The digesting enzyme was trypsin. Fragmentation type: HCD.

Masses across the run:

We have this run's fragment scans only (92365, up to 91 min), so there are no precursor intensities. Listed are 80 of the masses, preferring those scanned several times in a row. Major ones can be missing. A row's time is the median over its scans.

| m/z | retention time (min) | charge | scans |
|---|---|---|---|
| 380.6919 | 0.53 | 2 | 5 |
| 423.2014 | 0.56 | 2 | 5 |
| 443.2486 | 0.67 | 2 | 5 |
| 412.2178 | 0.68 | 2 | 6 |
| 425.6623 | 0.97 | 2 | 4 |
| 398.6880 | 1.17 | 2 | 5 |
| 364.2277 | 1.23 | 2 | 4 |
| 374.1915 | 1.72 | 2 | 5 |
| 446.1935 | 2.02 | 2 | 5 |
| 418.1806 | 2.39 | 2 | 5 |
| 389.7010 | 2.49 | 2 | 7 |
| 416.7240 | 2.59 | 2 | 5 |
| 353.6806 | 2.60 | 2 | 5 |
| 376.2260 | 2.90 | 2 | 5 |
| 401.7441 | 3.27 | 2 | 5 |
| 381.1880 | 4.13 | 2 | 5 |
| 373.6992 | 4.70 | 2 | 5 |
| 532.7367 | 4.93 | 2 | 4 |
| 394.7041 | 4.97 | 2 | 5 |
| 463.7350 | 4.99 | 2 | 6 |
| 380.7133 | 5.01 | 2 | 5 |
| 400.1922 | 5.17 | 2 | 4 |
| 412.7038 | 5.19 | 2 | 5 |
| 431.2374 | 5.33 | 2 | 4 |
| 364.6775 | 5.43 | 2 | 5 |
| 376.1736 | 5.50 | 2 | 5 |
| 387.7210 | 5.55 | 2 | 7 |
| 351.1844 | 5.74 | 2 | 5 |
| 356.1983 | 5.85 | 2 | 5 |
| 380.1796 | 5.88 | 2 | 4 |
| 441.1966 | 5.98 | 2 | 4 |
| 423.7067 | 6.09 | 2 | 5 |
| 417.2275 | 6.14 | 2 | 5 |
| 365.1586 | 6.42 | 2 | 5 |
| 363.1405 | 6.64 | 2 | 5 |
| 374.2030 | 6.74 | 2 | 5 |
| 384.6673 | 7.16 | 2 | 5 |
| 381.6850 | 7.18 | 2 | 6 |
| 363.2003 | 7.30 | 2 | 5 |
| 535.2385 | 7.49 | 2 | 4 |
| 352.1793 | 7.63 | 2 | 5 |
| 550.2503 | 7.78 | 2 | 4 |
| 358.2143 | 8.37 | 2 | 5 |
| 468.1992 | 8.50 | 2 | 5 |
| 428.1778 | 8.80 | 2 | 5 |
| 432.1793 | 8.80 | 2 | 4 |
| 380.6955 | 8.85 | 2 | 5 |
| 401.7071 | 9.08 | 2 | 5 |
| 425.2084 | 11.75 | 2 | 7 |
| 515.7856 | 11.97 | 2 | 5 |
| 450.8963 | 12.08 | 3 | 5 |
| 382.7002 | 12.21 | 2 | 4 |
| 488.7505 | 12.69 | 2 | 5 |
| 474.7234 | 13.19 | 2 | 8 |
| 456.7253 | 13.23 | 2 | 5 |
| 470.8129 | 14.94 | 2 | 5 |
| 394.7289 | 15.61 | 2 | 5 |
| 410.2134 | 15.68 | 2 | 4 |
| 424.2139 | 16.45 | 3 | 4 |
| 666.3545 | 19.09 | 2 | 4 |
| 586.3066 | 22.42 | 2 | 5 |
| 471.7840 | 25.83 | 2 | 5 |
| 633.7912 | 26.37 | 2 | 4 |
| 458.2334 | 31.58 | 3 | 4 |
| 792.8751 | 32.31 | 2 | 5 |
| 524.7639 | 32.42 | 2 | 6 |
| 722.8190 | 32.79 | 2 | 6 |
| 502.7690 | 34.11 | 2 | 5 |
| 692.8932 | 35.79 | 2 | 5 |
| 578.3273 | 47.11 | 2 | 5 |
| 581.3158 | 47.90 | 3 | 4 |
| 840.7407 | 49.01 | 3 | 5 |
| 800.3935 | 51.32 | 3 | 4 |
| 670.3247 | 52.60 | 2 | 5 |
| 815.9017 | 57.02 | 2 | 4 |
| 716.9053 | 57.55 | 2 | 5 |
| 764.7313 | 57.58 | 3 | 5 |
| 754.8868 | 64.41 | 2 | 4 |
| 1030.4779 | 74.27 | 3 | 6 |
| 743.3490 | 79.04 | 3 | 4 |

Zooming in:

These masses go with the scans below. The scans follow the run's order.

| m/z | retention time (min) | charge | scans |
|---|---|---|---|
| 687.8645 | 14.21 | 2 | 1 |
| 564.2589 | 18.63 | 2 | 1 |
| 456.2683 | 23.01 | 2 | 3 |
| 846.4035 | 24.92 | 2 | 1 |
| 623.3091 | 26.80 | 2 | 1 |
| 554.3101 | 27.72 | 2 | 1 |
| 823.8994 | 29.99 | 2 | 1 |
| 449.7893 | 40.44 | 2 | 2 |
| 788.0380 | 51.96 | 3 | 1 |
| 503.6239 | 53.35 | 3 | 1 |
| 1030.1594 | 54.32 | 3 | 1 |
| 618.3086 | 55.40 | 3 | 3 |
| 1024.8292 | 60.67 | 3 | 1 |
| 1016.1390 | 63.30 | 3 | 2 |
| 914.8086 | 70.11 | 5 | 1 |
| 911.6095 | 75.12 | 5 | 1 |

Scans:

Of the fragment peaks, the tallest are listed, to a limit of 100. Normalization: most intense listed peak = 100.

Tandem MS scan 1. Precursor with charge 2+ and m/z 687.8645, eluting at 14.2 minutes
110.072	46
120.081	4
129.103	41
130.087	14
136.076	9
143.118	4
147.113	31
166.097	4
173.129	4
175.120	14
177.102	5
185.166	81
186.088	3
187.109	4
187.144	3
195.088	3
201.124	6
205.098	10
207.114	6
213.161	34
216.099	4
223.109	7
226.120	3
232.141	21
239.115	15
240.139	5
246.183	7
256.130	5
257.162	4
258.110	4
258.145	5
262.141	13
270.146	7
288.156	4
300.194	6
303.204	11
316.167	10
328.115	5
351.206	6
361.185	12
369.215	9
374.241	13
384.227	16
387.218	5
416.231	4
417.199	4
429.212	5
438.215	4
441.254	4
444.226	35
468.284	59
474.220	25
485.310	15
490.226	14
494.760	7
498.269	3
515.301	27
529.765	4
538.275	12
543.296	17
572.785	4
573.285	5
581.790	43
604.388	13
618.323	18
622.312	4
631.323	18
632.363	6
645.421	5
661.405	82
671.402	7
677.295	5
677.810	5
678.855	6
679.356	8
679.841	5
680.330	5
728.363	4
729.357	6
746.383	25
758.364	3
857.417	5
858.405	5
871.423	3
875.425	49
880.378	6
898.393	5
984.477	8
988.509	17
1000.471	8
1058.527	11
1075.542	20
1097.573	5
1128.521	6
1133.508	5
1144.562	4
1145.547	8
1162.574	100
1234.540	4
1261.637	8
Fragment assignments:
* 175.120 = y1 +R
* 232.141 = y2 +G
* 361.185 = y3 +E
* 490.226 = y4 +E
* 618.323 = y5 +K
* 746.383 = y6 +Q
* 875.425 = y7 +E
* 438.215 = y7 2+
* 988.509 = y8 +I
* 494.760 = y8 2+
* 1075.542 = y9 +S
* 538.275 = y9 2+
* 1162.574 = y10 +S
* 581.790 = y10 2+
* 1261.637 = y11 +V
* 631.323 = y11 2+
* 213.161 = b2 +IV
* 300.194 = b3 +S
* 729.357 = y6-NH3
* 857.417 = y7-H2O
* 858.405 = y7-NH3
* 429.212 = y7-H2O 2+
* 529.765 = y9-NH3 2+
* 1144.562 = y10-H2O
* 1145.547 = y10-NH3
* 572.785 = y10-H2O 2+
* 369.215 = b4-H2O
* 185.166 = a2
* 678.855 = precursor-H2O 2+
* 679.356 = precursor-NH3 2+
* 173.129 = internal SI-CO
* 187.109 = internal VS
* 201.124 = internal SI
* 257.162 = internal QK
* 258.110 = internal EQ
* 258.145 = internal KE
* 270.146 = internal SSI-H2O
* 288.156 = internal SSI
* 417.199 = internal SSIE
* 573.285 = y10-H2O 2+ 13C
Shortlist:
- IVSSIEQKEEGR [firm]

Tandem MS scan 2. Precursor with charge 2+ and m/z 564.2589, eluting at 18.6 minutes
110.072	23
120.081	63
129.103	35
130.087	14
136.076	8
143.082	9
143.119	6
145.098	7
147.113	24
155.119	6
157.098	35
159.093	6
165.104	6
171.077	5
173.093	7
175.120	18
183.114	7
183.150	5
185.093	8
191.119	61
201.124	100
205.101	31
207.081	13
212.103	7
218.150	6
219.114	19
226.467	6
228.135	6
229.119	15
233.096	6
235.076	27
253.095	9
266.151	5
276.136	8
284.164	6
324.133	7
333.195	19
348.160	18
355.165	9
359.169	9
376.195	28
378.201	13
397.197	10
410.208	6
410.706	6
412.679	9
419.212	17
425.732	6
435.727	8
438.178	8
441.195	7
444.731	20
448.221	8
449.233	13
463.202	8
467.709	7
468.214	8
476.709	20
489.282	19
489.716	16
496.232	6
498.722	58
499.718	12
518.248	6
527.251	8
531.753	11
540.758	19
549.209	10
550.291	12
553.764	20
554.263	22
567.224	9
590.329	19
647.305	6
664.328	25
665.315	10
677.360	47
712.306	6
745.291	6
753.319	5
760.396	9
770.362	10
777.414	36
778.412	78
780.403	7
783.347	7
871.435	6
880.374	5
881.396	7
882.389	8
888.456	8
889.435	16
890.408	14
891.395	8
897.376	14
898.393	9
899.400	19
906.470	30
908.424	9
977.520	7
Fragment assignments:
* 147.113 = y1 +K
* 333.195 = y2 +W
* 448.221 = y3 +D
* 770.362 = y6 +NAH
* 899.400 = y7 +E
* 229.119 = b2 +DI
* 129.103 = y1-H2O
* 130.087 = y1-NH3
* 881.396 = y7-H2O
* 441.195 = y7-H2O 2+
* 201.124 = a2
* 110.072 = H immonium
* 159.093 = W immonium
Shortlist:
- DIENAHDWK [firm]
Likely also present: M[+15.9949]SILNTAGSSK (2+), giving b2 235.076, b3 348.160, y4 378.201, y7 664.328, y8 777.414

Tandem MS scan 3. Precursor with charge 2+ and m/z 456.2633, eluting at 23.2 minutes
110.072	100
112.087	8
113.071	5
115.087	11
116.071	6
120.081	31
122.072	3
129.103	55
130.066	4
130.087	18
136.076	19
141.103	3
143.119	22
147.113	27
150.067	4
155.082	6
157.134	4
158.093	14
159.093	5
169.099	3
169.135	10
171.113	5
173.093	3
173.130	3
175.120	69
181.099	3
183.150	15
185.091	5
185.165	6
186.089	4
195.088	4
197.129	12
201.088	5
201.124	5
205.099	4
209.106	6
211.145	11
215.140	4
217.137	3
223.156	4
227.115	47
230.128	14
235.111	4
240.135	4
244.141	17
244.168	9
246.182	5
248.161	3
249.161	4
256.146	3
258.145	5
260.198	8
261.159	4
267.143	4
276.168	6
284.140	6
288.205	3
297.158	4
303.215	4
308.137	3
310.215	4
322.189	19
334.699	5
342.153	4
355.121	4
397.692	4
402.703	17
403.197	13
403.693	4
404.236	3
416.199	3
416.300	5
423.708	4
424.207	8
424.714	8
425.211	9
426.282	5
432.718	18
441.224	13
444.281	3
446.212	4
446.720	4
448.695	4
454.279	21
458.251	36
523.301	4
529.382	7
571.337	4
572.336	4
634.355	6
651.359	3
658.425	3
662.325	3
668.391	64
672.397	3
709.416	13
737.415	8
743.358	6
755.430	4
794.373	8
Fragment assignments:
* 175.120 = y1 +R
* 458.251 = y3 +PW
* 571.337 = y4 +L
* 668.391 = y5 +P
* 334.699 = y5 2+
* 755.430 = y6 +S
* 244.141 = b2 +RS
* 454.279 = b4 +PL
* 276.168 = b5 2+ +P
* 737.415 = b6 +W
* 158.093 = y1-NH3
* 441.224 = y3-NH3
* 651.359 = y5-NH3
* 227.115 = b2-NH3
* 426.282 = a4
* 709.416 = a6
* 112.087 = R-NH3 immonium
* 159.093 = W immonium
Shortlist:
- RSPLPWR [firm]

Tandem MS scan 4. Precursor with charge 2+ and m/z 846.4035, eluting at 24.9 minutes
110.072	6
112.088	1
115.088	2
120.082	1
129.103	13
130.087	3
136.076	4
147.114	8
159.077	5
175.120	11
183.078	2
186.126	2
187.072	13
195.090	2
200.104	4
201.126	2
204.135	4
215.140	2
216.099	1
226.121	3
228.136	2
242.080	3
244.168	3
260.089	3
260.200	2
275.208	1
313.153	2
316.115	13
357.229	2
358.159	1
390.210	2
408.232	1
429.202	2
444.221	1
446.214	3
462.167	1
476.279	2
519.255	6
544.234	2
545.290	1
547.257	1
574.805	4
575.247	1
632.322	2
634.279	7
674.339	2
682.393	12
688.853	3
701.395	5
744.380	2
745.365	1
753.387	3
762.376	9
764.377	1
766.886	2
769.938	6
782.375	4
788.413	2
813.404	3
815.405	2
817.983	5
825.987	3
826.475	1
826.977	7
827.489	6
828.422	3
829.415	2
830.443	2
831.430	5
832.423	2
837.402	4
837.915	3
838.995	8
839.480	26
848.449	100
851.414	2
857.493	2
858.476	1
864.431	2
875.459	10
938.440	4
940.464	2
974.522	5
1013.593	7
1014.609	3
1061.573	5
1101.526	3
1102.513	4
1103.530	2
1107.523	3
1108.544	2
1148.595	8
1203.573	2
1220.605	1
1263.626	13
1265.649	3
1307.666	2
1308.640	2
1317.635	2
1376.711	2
Fragment assignments:
* 175.120 = y1 +R
* 390.210 = y3 +QS
* 519.255 = y4 +E
* 634.279 = y5 +D
* 762.376 = y6 +K
* 875.459 = y7 +I
* 974.522 = y8 +V
* 1061.573 = y9 +S
* 1148.595 = y10 +S
* 574.805 = y10 2+
* 1263.626 = y11 +D
* 632.322 = y11 2+
* 1376.711 = y12 +I
* 688.853 = y12 2+
* 753.387 = y13 2+ +E
* 187.072 = b2 +GE
* 316.115 = b3 +E
* 429.202 = b4 +I
* 544.234 = b5 +D
* 744.380 = y13-H2O 2+
* 159.077 = a2
* 837.402 = precursor-H2O 2+
* 112.088 = R-NH3 immonium
Shortlist:
- GEEIDSSVIKDEQSR [good]

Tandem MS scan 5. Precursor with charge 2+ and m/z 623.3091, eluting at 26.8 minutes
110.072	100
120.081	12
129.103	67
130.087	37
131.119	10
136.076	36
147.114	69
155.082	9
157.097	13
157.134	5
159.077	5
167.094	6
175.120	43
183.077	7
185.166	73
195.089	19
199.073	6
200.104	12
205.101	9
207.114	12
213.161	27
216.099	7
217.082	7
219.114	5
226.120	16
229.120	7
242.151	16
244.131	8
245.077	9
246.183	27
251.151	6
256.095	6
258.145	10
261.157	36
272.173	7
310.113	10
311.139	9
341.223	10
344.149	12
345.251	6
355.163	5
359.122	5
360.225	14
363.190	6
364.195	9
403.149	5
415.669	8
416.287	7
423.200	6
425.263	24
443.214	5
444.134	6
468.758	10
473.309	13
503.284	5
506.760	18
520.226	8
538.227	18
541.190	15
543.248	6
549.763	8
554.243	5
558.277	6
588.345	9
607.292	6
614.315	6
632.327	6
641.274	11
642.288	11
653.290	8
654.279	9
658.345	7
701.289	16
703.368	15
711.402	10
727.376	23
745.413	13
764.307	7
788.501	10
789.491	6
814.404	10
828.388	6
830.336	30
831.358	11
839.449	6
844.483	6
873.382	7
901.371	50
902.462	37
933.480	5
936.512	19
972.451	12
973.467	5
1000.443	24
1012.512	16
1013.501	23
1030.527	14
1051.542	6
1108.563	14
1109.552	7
Fragment assignments:
* 147.114 = y1 +K
* 246.183 = y2 +V
* 345.251 = y3 +V
* 416.287 = y4 +A
* 936.512 = y8
* 468.758 = y8 2+
* 1051.542 = y9 +D
* 1108.563 = y10 +G
* 195.089 = b2 +HG
* 310.113 = b3 +D
* 423.200 = b4 +I
* 538.227 = b5 +D
* 701.289 = b6 +Y
* 830.336 = b7 +E
* 415.669 = b7 2+
* 901.371 = b8 +A
* 1000.443 = b9 +V
* 129.103 = y1-H2O
* 130.087 = y1-NH3
* 167.094 = a2
* 873.382 = a8
* 972.451 = a9
* 614.315 = precursor-H2O 2+
* 344.149 = internal DID
* 110.072 = H immonium
* 136.076 = Y immonium
Shortlist:
- HGDIDYEAVVK [firm]

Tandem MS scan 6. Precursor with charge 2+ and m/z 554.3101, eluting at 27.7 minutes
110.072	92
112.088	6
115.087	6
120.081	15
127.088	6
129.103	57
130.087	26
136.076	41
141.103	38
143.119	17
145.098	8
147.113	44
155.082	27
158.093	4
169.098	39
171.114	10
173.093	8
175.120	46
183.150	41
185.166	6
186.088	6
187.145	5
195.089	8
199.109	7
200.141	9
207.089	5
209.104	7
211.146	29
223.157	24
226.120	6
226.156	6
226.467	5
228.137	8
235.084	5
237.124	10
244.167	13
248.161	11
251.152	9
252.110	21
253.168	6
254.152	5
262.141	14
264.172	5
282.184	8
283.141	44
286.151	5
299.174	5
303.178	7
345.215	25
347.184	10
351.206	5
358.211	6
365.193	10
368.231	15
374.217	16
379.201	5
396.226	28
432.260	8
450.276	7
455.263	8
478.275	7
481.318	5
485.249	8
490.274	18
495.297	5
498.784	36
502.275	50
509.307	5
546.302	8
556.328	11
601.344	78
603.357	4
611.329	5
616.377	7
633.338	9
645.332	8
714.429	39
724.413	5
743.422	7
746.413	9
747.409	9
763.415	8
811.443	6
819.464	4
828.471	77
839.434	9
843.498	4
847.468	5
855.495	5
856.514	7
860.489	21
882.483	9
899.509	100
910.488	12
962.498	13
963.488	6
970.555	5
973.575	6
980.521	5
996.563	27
Fragment assignments:
* 147.113 = y1 +K
* 248.161 = y2 +T
* 345.215 = y3 +P
* 743.422 = y7
* 856.514 = y8 +I
* 970.555 = y9 +N
* 252.110 = b2 +HN
* 365.193 = b3 +I
* 478.275 = b4 +I
* 763.415 = b7 +GLD
* 129.103 = y1-H2O
* 130.087 = y1-NH3
* 235.084 = b2-NH3
* 347.184 = b3-H2O
* 110.072 = H immonium
Shortlist:
- HNIIGLDPTK [firm]
Likely also present: IRFESLTDK (2+), giving y2 262.141, b4 546.302, b5 633.338, b7 847.468, b8 962.498

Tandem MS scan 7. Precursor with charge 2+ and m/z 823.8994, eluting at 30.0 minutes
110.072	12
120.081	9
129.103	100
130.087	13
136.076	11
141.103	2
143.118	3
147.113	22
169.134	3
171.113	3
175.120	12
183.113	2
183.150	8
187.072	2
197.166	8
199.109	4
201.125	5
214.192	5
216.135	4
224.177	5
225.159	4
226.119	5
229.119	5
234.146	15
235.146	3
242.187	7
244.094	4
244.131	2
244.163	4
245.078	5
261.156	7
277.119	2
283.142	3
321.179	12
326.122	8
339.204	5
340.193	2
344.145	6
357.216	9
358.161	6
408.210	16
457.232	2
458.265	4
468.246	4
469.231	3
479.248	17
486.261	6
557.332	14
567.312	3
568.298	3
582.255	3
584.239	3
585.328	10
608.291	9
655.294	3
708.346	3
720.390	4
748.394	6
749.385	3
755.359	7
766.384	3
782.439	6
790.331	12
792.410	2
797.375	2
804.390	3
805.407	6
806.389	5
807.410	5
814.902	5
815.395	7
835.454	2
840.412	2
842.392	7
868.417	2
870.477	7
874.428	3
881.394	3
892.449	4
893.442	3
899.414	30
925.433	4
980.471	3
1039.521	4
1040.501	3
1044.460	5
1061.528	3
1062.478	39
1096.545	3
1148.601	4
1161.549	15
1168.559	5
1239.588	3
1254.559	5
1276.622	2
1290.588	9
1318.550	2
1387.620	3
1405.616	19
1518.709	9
Fragment assignments:
* 147.113 = y1 +K
* 234.146 = y2 +S
* 321.179 = y3 +S
* 408.210 = y4 +S
* 479.248 = y5 +A
* 608.291 = y6 +E
* 755.359 = y7 +F
* 842.392 = y8 +S
* 899.414 = y9 +G
* 1062.478 = y10 +Y
* 1161.549 = y11 +V
* 1290.588 = y12 +E
* 1405.616 = y13 +D
* 1518.709 = y14 +L
* 242.187 = b2 +KL
* 357.216 = b3 +D
* 486.261 = b4 +E
* 585.328 = b5 +V
* 748.394 = b6 +Y
* 805.407 = b7 +G
* 892.449 = b8 +S
* 1039.521 = b9 +F
* 1168.559 = b10 +E
* 1239.588 = b11 +A
* 129.103 = y1-H2O
* 130.087 = y1-NH3
* 216.135 = y2-H2O
* 881.394 = y9-H2O
* 1044.460 = y10-H2O
* 1387.620 = y13-H2O
* 224.177 = b2-H2O
* 225.159 = b2-NH3
* 339.204 = b3-H2O
* 340.193 = b3-NH3
* 468.246 = b4-H2O
* 469.231 = b4-NH3
* 567.312 = b5-H2O
* 568.298 = b5-NH3
* 874.428 = b8-H2O
* 214.192 = a2
* 458.265 = a4
* 557.332 = a5
* 814.902 = precursor-H2O 2+
* 815.395 = precursor-NH3 2+
* 201.125 = internal LD-CO
* 229.119 = internal LD
* 245.078 = internal DE
* 277.119 = internal FE
* 344.145 = internal DEV
* 358.161 = internal LDE
* 457.232 = internal LDEV
* 120.081 = F immonium
* 136.076 = Y immonium
Shortlist:
- KLDEVYGSFEASSSK [firm]

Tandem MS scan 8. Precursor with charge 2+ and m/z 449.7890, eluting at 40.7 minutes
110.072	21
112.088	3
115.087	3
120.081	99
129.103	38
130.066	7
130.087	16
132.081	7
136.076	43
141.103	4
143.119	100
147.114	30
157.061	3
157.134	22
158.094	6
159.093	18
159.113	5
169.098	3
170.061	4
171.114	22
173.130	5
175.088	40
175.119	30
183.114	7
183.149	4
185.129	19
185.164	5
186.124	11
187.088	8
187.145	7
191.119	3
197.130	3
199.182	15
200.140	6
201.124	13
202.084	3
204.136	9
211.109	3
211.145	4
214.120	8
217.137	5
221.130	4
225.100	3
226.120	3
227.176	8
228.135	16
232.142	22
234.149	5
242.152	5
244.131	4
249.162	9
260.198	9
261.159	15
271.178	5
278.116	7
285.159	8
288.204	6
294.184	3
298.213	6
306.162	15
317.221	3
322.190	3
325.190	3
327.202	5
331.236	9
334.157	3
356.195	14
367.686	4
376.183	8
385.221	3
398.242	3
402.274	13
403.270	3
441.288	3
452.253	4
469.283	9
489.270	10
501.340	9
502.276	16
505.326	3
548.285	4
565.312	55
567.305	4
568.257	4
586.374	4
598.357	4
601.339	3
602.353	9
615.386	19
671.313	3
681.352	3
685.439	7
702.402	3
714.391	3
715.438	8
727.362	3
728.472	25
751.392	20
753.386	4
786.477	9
Fragment assignments:
* 147.114 = y1 +K
* 260.198 = y2 +I
* 331.236 = y3 +A
* 402.274 = y4 +A
* 501.340 = y5 +V
* 615.386 = y6 +N
* 728.472 = y7 +L
* 171.114 = b2 +GI
* 398.242 = b4 +LN
* 129.103 = y1-H2O
* 130.087 = y1-NH3
* 598.357 = y6-NH3
* 143.119 = a2
* 242.152 = internal VAA
* 285.159 = internal NVA
* 327.202 = internal LNV
* 356.195 = internal NVAA
Shortlist:
- GILNVAAIK [fair]
- GIINVAAIK [speculative]
Mass alone cannot separate the I and L versions.

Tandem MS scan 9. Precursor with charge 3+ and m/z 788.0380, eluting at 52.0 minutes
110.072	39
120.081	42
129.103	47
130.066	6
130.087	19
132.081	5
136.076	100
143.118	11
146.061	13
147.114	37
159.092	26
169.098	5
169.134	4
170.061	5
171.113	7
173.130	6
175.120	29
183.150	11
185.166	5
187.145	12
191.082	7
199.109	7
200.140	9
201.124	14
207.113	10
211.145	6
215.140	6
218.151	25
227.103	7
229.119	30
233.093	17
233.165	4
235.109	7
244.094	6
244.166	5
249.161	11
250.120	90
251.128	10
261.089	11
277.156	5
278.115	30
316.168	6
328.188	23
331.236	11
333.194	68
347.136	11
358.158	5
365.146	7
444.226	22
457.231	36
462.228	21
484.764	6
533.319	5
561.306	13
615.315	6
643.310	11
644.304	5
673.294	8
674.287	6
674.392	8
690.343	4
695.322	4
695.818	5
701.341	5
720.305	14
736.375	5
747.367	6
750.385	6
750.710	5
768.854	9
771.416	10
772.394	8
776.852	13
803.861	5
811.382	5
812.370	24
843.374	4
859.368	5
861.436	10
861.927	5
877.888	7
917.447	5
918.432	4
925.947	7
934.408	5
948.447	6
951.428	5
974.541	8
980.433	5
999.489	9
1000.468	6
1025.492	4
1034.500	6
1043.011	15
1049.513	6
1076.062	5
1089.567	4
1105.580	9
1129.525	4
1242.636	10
Fragment assignments:
* 147.114 = y1 +K
* 218.151 = y2 +A
* 331.236 = y3 +I
* 533.319 = y5 +AM
* 974.541 = y9
* 1105.580 = y10 +M
* 1242.636 = y11 +H
* 690.343 = y12 2+ +H
* 747.367 = y13 2+ +N
* 861.436 = y15 2+ +EV
* 925.947 = y16 2+ +E
* 999.489 = y17 2+ +F
* 1043.011 = y18 2+ +S
* 278.115 = b2 +NY
* 365.146 = b3 +S
* 129.103 = y1-H2O
* 130.087 = y1-NH3
* 200.140 = y2-H2O
* 201.124 = y2-NH3
* 917.447 = y16-NH3 2+
* 1034.500 = y18-NH3 2+
* 261.089 = b2-NH3
* 347.136 = b3-H2O
* 250.120 = a2
* 207.113 = internal SF-CO
* 229.119 = internal EV
* 235.109 = internal SF
* 316.168 = internal LAM
* 110.072 = H immonium
* 120.081 = F immonium
* 136.076 = Y immonium
Shortlist:
- NYSFEEVNHHMAEQLAMIAK [firm]

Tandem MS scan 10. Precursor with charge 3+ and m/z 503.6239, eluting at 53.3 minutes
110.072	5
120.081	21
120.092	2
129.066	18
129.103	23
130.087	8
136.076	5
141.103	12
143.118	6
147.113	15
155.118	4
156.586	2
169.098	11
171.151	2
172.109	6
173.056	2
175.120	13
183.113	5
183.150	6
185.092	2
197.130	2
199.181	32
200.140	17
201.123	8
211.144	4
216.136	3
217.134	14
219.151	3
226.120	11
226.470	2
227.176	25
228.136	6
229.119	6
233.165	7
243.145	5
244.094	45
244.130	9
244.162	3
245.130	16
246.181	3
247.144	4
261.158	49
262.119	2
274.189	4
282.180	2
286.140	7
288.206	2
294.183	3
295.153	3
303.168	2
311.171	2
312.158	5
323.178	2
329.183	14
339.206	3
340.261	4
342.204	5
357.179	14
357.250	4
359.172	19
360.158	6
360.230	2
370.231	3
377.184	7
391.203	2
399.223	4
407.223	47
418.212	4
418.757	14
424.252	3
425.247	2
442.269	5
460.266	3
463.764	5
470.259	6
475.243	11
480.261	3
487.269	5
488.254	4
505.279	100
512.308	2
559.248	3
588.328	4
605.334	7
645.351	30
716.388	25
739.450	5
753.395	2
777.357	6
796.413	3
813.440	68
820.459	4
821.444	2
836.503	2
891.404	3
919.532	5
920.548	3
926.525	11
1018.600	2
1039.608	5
Fragment assignments:
* 175.120 = y1 +R
* 475.243 = y3 +YH
* 588.328 = y4 +I
* 645.351 = y5 +G
* 323.178 = y5 2+
* 716.388 = y6 +A
* 813.440 = y7 +P
* 407.223 = y7 2+
* 926.525 = y8 +L
* 463.764 = y8 2+
* 1039.608 = y9 +I
* 129.066 = b2 +AG
* 244.094 = b3 +D
* 357.179 = b4 +L
* 470.259 = b5 +I
* 295.153 = y2-NH3
* 796.413 = y7-NH3
* 329.183 = a4
* 442.269 = a5
* 226.120 = internal PAG
* 282.180 = internal LPA
* 286.140 = internal GDL
* 339.206 = internal LPAG
* 340.261 = internal LII
* 342.204 = internal DLI
* 399.223 = internal GDLI
* 110.072 = H immonium
* 136.076 = Y immonium
Shortlist:
- AGDLIILPAGIYHR [firm]

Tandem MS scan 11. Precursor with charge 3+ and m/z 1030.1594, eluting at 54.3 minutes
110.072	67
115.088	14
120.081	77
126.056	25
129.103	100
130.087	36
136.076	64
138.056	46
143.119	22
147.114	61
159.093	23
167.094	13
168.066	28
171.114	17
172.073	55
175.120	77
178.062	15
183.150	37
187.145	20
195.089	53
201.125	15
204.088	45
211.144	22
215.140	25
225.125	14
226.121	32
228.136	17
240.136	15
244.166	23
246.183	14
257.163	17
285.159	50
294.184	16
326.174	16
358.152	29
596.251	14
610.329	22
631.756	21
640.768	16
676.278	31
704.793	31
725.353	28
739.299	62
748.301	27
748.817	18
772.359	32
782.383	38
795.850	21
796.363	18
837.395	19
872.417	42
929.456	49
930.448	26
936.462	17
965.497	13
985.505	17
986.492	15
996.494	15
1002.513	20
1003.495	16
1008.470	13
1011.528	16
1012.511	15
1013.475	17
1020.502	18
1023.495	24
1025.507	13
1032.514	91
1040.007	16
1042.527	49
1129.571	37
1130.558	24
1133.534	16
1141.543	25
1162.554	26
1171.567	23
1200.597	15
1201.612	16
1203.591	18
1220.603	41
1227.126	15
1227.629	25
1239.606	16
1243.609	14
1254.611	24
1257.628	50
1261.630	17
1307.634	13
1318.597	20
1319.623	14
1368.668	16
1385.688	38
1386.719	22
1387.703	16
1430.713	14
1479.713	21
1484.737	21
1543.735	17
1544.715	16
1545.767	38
Fragment assignments:
* 147.114 = y1 +K
* 246.183 = y2 +V
* 610.329 = y5 +NYS
* 725.353 = y6 +D
* 872.417 = y7 +F
* 985.505 = y8 +I
* 1042.527 = y9 +G
* 1171.567 = y10 +E
* 1318.597 = y11 +M[+15.9949]
* 1543.735 = y13 +PQ
* 772.359 = y13 2+
* 172.073 = b2 +GN
* 285.159 = b3 +I
* 1220.603 = b12
* 1430.713 = b14 +PI
* 1545.767 = b15 +D
* 129.103 = y1-H2O
* 130.087 = y1-NH3
* 1025.507 = y9-NH3
* 1254.611 = y11-CH4SO
* 1479.713 = y13-CH4SO
* 1203.591 = b12-NH3
* 257.163 = a3
* 326.174 = internal PID
* 110.072 = H immonium
* 120.081 = F immonium
* 136.076 = Y immonium
Shortlist:
- GNIVGINQHTGEPIDPQM[+15.9949]EGIFDNYSVK [tentative]
- GNIVGLNQHTGEPIDPQM[+15.9949]EGIFDNYSVK [tentative]
Mass alone cannot separate the I and L versions.

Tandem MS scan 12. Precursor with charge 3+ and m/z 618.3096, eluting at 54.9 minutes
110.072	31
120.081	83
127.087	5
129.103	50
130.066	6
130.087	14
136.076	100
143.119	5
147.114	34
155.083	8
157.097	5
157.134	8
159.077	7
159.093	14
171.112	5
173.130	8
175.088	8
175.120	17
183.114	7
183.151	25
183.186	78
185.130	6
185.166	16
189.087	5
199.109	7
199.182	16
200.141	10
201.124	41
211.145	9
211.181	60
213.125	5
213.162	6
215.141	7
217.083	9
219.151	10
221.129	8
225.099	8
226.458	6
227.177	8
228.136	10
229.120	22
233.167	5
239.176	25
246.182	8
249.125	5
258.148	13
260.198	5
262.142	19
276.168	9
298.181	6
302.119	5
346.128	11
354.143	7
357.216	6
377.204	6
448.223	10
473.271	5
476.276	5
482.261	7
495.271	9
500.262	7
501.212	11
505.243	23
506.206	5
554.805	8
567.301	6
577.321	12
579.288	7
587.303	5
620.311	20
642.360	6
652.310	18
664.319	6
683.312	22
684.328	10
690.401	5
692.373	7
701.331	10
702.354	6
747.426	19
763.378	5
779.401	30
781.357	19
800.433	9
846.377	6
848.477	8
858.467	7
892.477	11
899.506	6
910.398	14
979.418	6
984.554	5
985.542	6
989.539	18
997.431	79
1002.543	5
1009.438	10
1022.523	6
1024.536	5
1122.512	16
Fragment assignments: -
Shortlist: not identified

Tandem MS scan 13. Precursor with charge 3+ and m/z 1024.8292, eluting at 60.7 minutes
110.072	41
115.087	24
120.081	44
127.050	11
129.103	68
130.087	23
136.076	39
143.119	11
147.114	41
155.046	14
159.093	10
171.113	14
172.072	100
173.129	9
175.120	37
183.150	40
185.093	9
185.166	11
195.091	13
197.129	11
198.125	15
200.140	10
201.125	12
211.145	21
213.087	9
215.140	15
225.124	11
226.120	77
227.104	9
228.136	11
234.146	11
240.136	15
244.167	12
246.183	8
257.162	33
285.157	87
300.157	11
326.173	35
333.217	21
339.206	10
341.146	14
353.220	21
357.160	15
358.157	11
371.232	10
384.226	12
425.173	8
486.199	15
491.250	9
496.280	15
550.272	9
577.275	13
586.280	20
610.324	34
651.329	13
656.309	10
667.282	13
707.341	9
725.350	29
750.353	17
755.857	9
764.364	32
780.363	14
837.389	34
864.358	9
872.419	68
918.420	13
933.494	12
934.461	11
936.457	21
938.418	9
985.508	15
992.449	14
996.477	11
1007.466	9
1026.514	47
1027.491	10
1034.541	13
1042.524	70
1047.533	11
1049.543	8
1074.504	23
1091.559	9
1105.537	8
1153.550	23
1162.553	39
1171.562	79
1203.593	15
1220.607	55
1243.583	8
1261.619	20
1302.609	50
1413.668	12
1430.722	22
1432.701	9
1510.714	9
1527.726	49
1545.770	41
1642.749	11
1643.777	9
Fragment assignments:
* 147.114 = y1 +K
* 246.183 = y2 +V
* 333.217 = y3 +S
* 496.280 = y4 +Y
* 610.324 = y5 +N
* 725.350 = y6 +D
* 872.419 = y7 +F
* 985.508 = y8 +I
* 1042.524 = y9 +G
* 1171.562 = y10 +E
* 1302.609 = y11 +M
* 1527.726 = y13 +PQ
* 764.364 = y13 2+
* 1642.749 = y14 +D
* 172.072 = b2 +GN
* 285.157 = b3 +I
* 384.226 = b4 +V
* 933.494 = b9
* 1034.541 = b10 +T
* 1091.559 = b11 +G
* 1220.607 = b12 +E
* 1545.770 = b15 +PID
* 129.103 = y1-H2O
* 130.087 = y1-NH3
* 707.341 = y6-H2O
* 1153.550 = y10-H2O
* 755.857 = y13-NH3 2+
* 155.046 = b2-NH3
* 1007.466 = b19-NH3 2+
* 257.162 = a3
* 143.119 = internal GI-CO
* 171.113 = internal GI
* 183.150 = internal PI-CO
* 185.093 = internal DP-CO
* 198.125 = internal PQ-CO
* 200.140 = internal NI-CO
* 211.145 = internal PI
* 213.087 = internal DP
* 226.120 = internal PQ
* 227.104 = internal EP
* 228.136 = internal NI
* 300.157 = internal EGI
* 326.173 = internal PID
* 341.146 = internal DPQ
* 357.160 = internal PQM
* 656.309 = internal PQMEGI
* 110.072 = H immonium
* 120.081 = F immonium
* 136.076 = Y immonium
Shortlist:
- GNIVGINQHTGEPIDPQMEGIFDNYSVK [tentative]
- GNIVGLNQHTGEPIDPQMEGIFDNYSVK [tentative]
Mass alone cannot separate the I and L versions.

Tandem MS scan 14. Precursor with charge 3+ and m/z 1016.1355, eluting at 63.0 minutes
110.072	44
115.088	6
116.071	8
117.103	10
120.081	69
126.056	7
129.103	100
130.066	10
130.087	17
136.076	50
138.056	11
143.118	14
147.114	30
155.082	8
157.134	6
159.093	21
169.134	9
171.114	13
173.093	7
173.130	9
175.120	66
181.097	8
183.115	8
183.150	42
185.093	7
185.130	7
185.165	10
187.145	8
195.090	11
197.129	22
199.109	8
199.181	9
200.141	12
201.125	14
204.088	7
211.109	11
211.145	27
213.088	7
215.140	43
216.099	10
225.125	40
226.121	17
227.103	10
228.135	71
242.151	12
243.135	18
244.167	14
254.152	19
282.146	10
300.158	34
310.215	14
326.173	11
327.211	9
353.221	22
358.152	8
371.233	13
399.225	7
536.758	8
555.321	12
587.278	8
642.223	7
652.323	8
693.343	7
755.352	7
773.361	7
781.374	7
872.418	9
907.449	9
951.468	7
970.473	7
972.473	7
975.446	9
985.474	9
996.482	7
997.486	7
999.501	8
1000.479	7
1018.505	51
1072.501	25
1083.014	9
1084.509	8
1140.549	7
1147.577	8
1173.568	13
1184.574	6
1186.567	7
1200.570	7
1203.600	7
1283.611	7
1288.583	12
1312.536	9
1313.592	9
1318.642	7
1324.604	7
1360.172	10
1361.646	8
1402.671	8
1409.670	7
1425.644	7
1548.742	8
Fragment assignments: -
Shortlist: no peptide assigned

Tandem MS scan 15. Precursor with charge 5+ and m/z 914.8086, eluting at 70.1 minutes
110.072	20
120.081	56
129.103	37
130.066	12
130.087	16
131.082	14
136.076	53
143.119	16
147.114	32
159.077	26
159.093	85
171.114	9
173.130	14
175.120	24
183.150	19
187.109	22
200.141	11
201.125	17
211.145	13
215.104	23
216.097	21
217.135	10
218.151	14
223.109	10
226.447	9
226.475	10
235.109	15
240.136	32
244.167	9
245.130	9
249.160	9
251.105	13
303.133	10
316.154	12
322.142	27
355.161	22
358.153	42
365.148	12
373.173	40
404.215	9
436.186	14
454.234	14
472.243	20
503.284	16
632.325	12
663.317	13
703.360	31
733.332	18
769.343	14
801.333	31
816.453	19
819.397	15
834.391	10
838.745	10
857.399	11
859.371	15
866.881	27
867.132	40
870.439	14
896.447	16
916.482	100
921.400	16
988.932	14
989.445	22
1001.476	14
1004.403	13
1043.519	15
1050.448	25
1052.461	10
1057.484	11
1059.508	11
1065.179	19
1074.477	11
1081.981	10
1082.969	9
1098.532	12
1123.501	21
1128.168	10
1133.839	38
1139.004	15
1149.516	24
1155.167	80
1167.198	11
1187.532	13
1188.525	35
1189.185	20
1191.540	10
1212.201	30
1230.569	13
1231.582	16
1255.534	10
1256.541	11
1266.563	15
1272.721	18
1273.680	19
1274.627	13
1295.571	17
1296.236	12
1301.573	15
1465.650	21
Fragment assignments:
* 175.120 = y1 +R
* 921.400 = y7
* 1050.448 = y8 +E
* 801.333 = y12 2+
* 988.932 = y15 2+ +FLD
* 1081.981 = y16 2+ +W
* 1230.569 = y19 2+ +PSI
* 1155.167 = y27 3+
* 159.077 = b2 +GT
* 373.173 = b4 +VD
* 472.243 = b5 +V
* 857.399 = y7-CH4SO
* 1123.501 = y9-CH4SO
* 769.343 = y12-CH4SO 2+
* 240.136 = b3-H2O
* 355.161 = b4-H2O
* 454.234 = b5-H2O
* 989.445 = b18-H2O 2+
* 1139.004 = b21-H2O 2+
* 131.082 = a2
* 303.133 = internal TNS
* 316.154 = internal TVD
* 322.142 = internal SYA
* 365.148 = internal NSY
* 436.186 = internal NSYA
* 110.072 = H immonium
* 120.081 = F immonium
* 136.076 = Y immonium
* 159.093 = W immonium
Shortlist:
- GTVDVTNSYAVPFEEDDRDPSIWFLDHNYHESM[+15.9949]FSMFR [tentative]
- GTVDVTNSYAVPFEEDDRDPSIWFLDHNYHESMFSM[+15.9949]FR [tentative]
The fragments leave the site open.

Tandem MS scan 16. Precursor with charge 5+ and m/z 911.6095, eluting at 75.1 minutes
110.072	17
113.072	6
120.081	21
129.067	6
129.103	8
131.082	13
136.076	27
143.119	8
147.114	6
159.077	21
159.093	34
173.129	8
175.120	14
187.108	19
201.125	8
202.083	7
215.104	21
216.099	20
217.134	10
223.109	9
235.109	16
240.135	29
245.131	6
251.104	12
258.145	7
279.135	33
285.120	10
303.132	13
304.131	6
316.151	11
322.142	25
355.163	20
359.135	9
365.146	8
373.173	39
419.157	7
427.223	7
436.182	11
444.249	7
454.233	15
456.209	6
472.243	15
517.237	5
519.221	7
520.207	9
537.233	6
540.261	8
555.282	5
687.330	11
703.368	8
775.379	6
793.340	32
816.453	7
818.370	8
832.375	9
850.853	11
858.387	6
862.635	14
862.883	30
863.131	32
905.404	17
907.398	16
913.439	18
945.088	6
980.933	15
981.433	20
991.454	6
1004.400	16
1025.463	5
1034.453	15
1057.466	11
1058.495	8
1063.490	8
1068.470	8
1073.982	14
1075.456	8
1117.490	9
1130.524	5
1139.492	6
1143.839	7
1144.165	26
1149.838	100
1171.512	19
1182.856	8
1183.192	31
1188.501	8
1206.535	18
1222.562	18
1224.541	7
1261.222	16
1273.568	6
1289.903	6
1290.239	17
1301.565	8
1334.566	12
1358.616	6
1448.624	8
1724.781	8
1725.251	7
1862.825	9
Fragment assignments:
* 175.120 = y1 +R
* 540.261 = y4 +SMF
* 818.370 = y6 +MF
* 905.404 = y7 +S
* 1034.453 = y8 +E
* 1171.512 = y9 +H
* 1334.566 = y10 +Y
* 1448.624 = y11 +N
* 793.340 = y12 2+ +H
* 850.853 = y13 2+ +D
* 907.398 = y14 2+ +L
* 980.933 = y15 2+ +F
* 1073.982 = y16 2+ +W
* 1130.524 = y17 2+ +I
* 1222.562 = y19 2+ +PS
* 1025.463 = y24 3+
* 1068.470 = y25 3+ +E
* 1117.490 = y26 3+ +F
* 1149.838 = y27 3+ +P
* 1182.856 = y28 3+ +V
* 1206.535 = y29 3+ +A
* 159.077 = b2 +GT
* 258.145 = b3 +V
* 373.173 = b4 +D
* 472.243 = b5 +V
* 687.330 = b7 +TN
* 1724.781 = b16
* 1289.903 = b33 3+
* 240.135 = b3-H2O
* 355.163 = b4-H2O
* 454.233 = b5-H2O
* 555.282 = b6-H2O
* 991.454 = b10-NH3
* 1139.492 = b21-NH3 2+
* 131.082 = a2
* 444.249 = a5
* 173.129 = internal TV-CO
* 187.108 = internal VD-CO
* 201.125 = internal TV
* 202.083 = internal NS
* 215.104 = internal VD
* 216.099 = internal TN
* 217.134 = internal PF-CO
* 223.109 = internal SY-CO
* 235.109 = internal YA
* 245.131 = internal PF
* 251.104 = internal SY
* 285.120 = internal TNS-H2O
* 303.132 = internal TNS
* 304.131 = internal SYA-H2O
* 316.151 = internal TVD
* 322.142 = internal SYA
* 365.146 = internal NSY
* 436.182 = internal NSYA
* 110.072 = H immonium
* 120.081 = F immonium
* 136.076 = Y immonium
* 159.093 = W immonium
* 981.433 = y15 2+ 13C
* 1183.192 = y28 3+ 13C
* 1290.239 = b33 3+ 13C
Shortlist:
- GTVDVTNSYAVPFEEDDRDPSIWFLDHNYHESMFSMFR [firm]

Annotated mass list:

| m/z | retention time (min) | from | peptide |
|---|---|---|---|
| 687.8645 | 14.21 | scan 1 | IVSSIEQKEEGR |
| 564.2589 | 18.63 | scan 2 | DIENAHDWK |
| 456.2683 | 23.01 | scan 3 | RSPLPWR |
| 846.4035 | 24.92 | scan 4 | GEEIDSSVIKDEQSR |
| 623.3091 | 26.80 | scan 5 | HGDIDYEAVVK |
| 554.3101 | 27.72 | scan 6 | HNIIGLDPTK |
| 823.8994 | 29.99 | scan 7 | KLDEVYGSFEASSSK |
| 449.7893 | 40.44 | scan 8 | GILNVAAIK (I or L uncertain) |
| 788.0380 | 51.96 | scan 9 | NYSFEEVNHHMAEQLAMIAK |
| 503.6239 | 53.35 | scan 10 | AGDLIILPAGIYHR |
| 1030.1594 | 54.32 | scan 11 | GNIVGINQHTGEPIDPQM[+15.9949]EGIFDNYSVK (I or L uncertain) |
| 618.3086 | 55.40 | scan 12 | unlabelled |
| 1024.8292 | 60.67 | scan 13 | GNIVGINQHTGEPIDPQMEGIFDNYSVK (I or L uncertain) |
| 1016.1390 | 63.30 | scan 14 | unlabelled |
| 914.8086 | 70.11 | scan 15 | GTVDVTNSYAVPFEEDDRDPSIWFLDHNYHESM[+15.9949]FSMFR (site uncertain) |
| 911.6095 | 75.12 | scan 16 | GTVDVTNSYAVPFEEDDRDPSIWFLDHNYHESMFSMFR |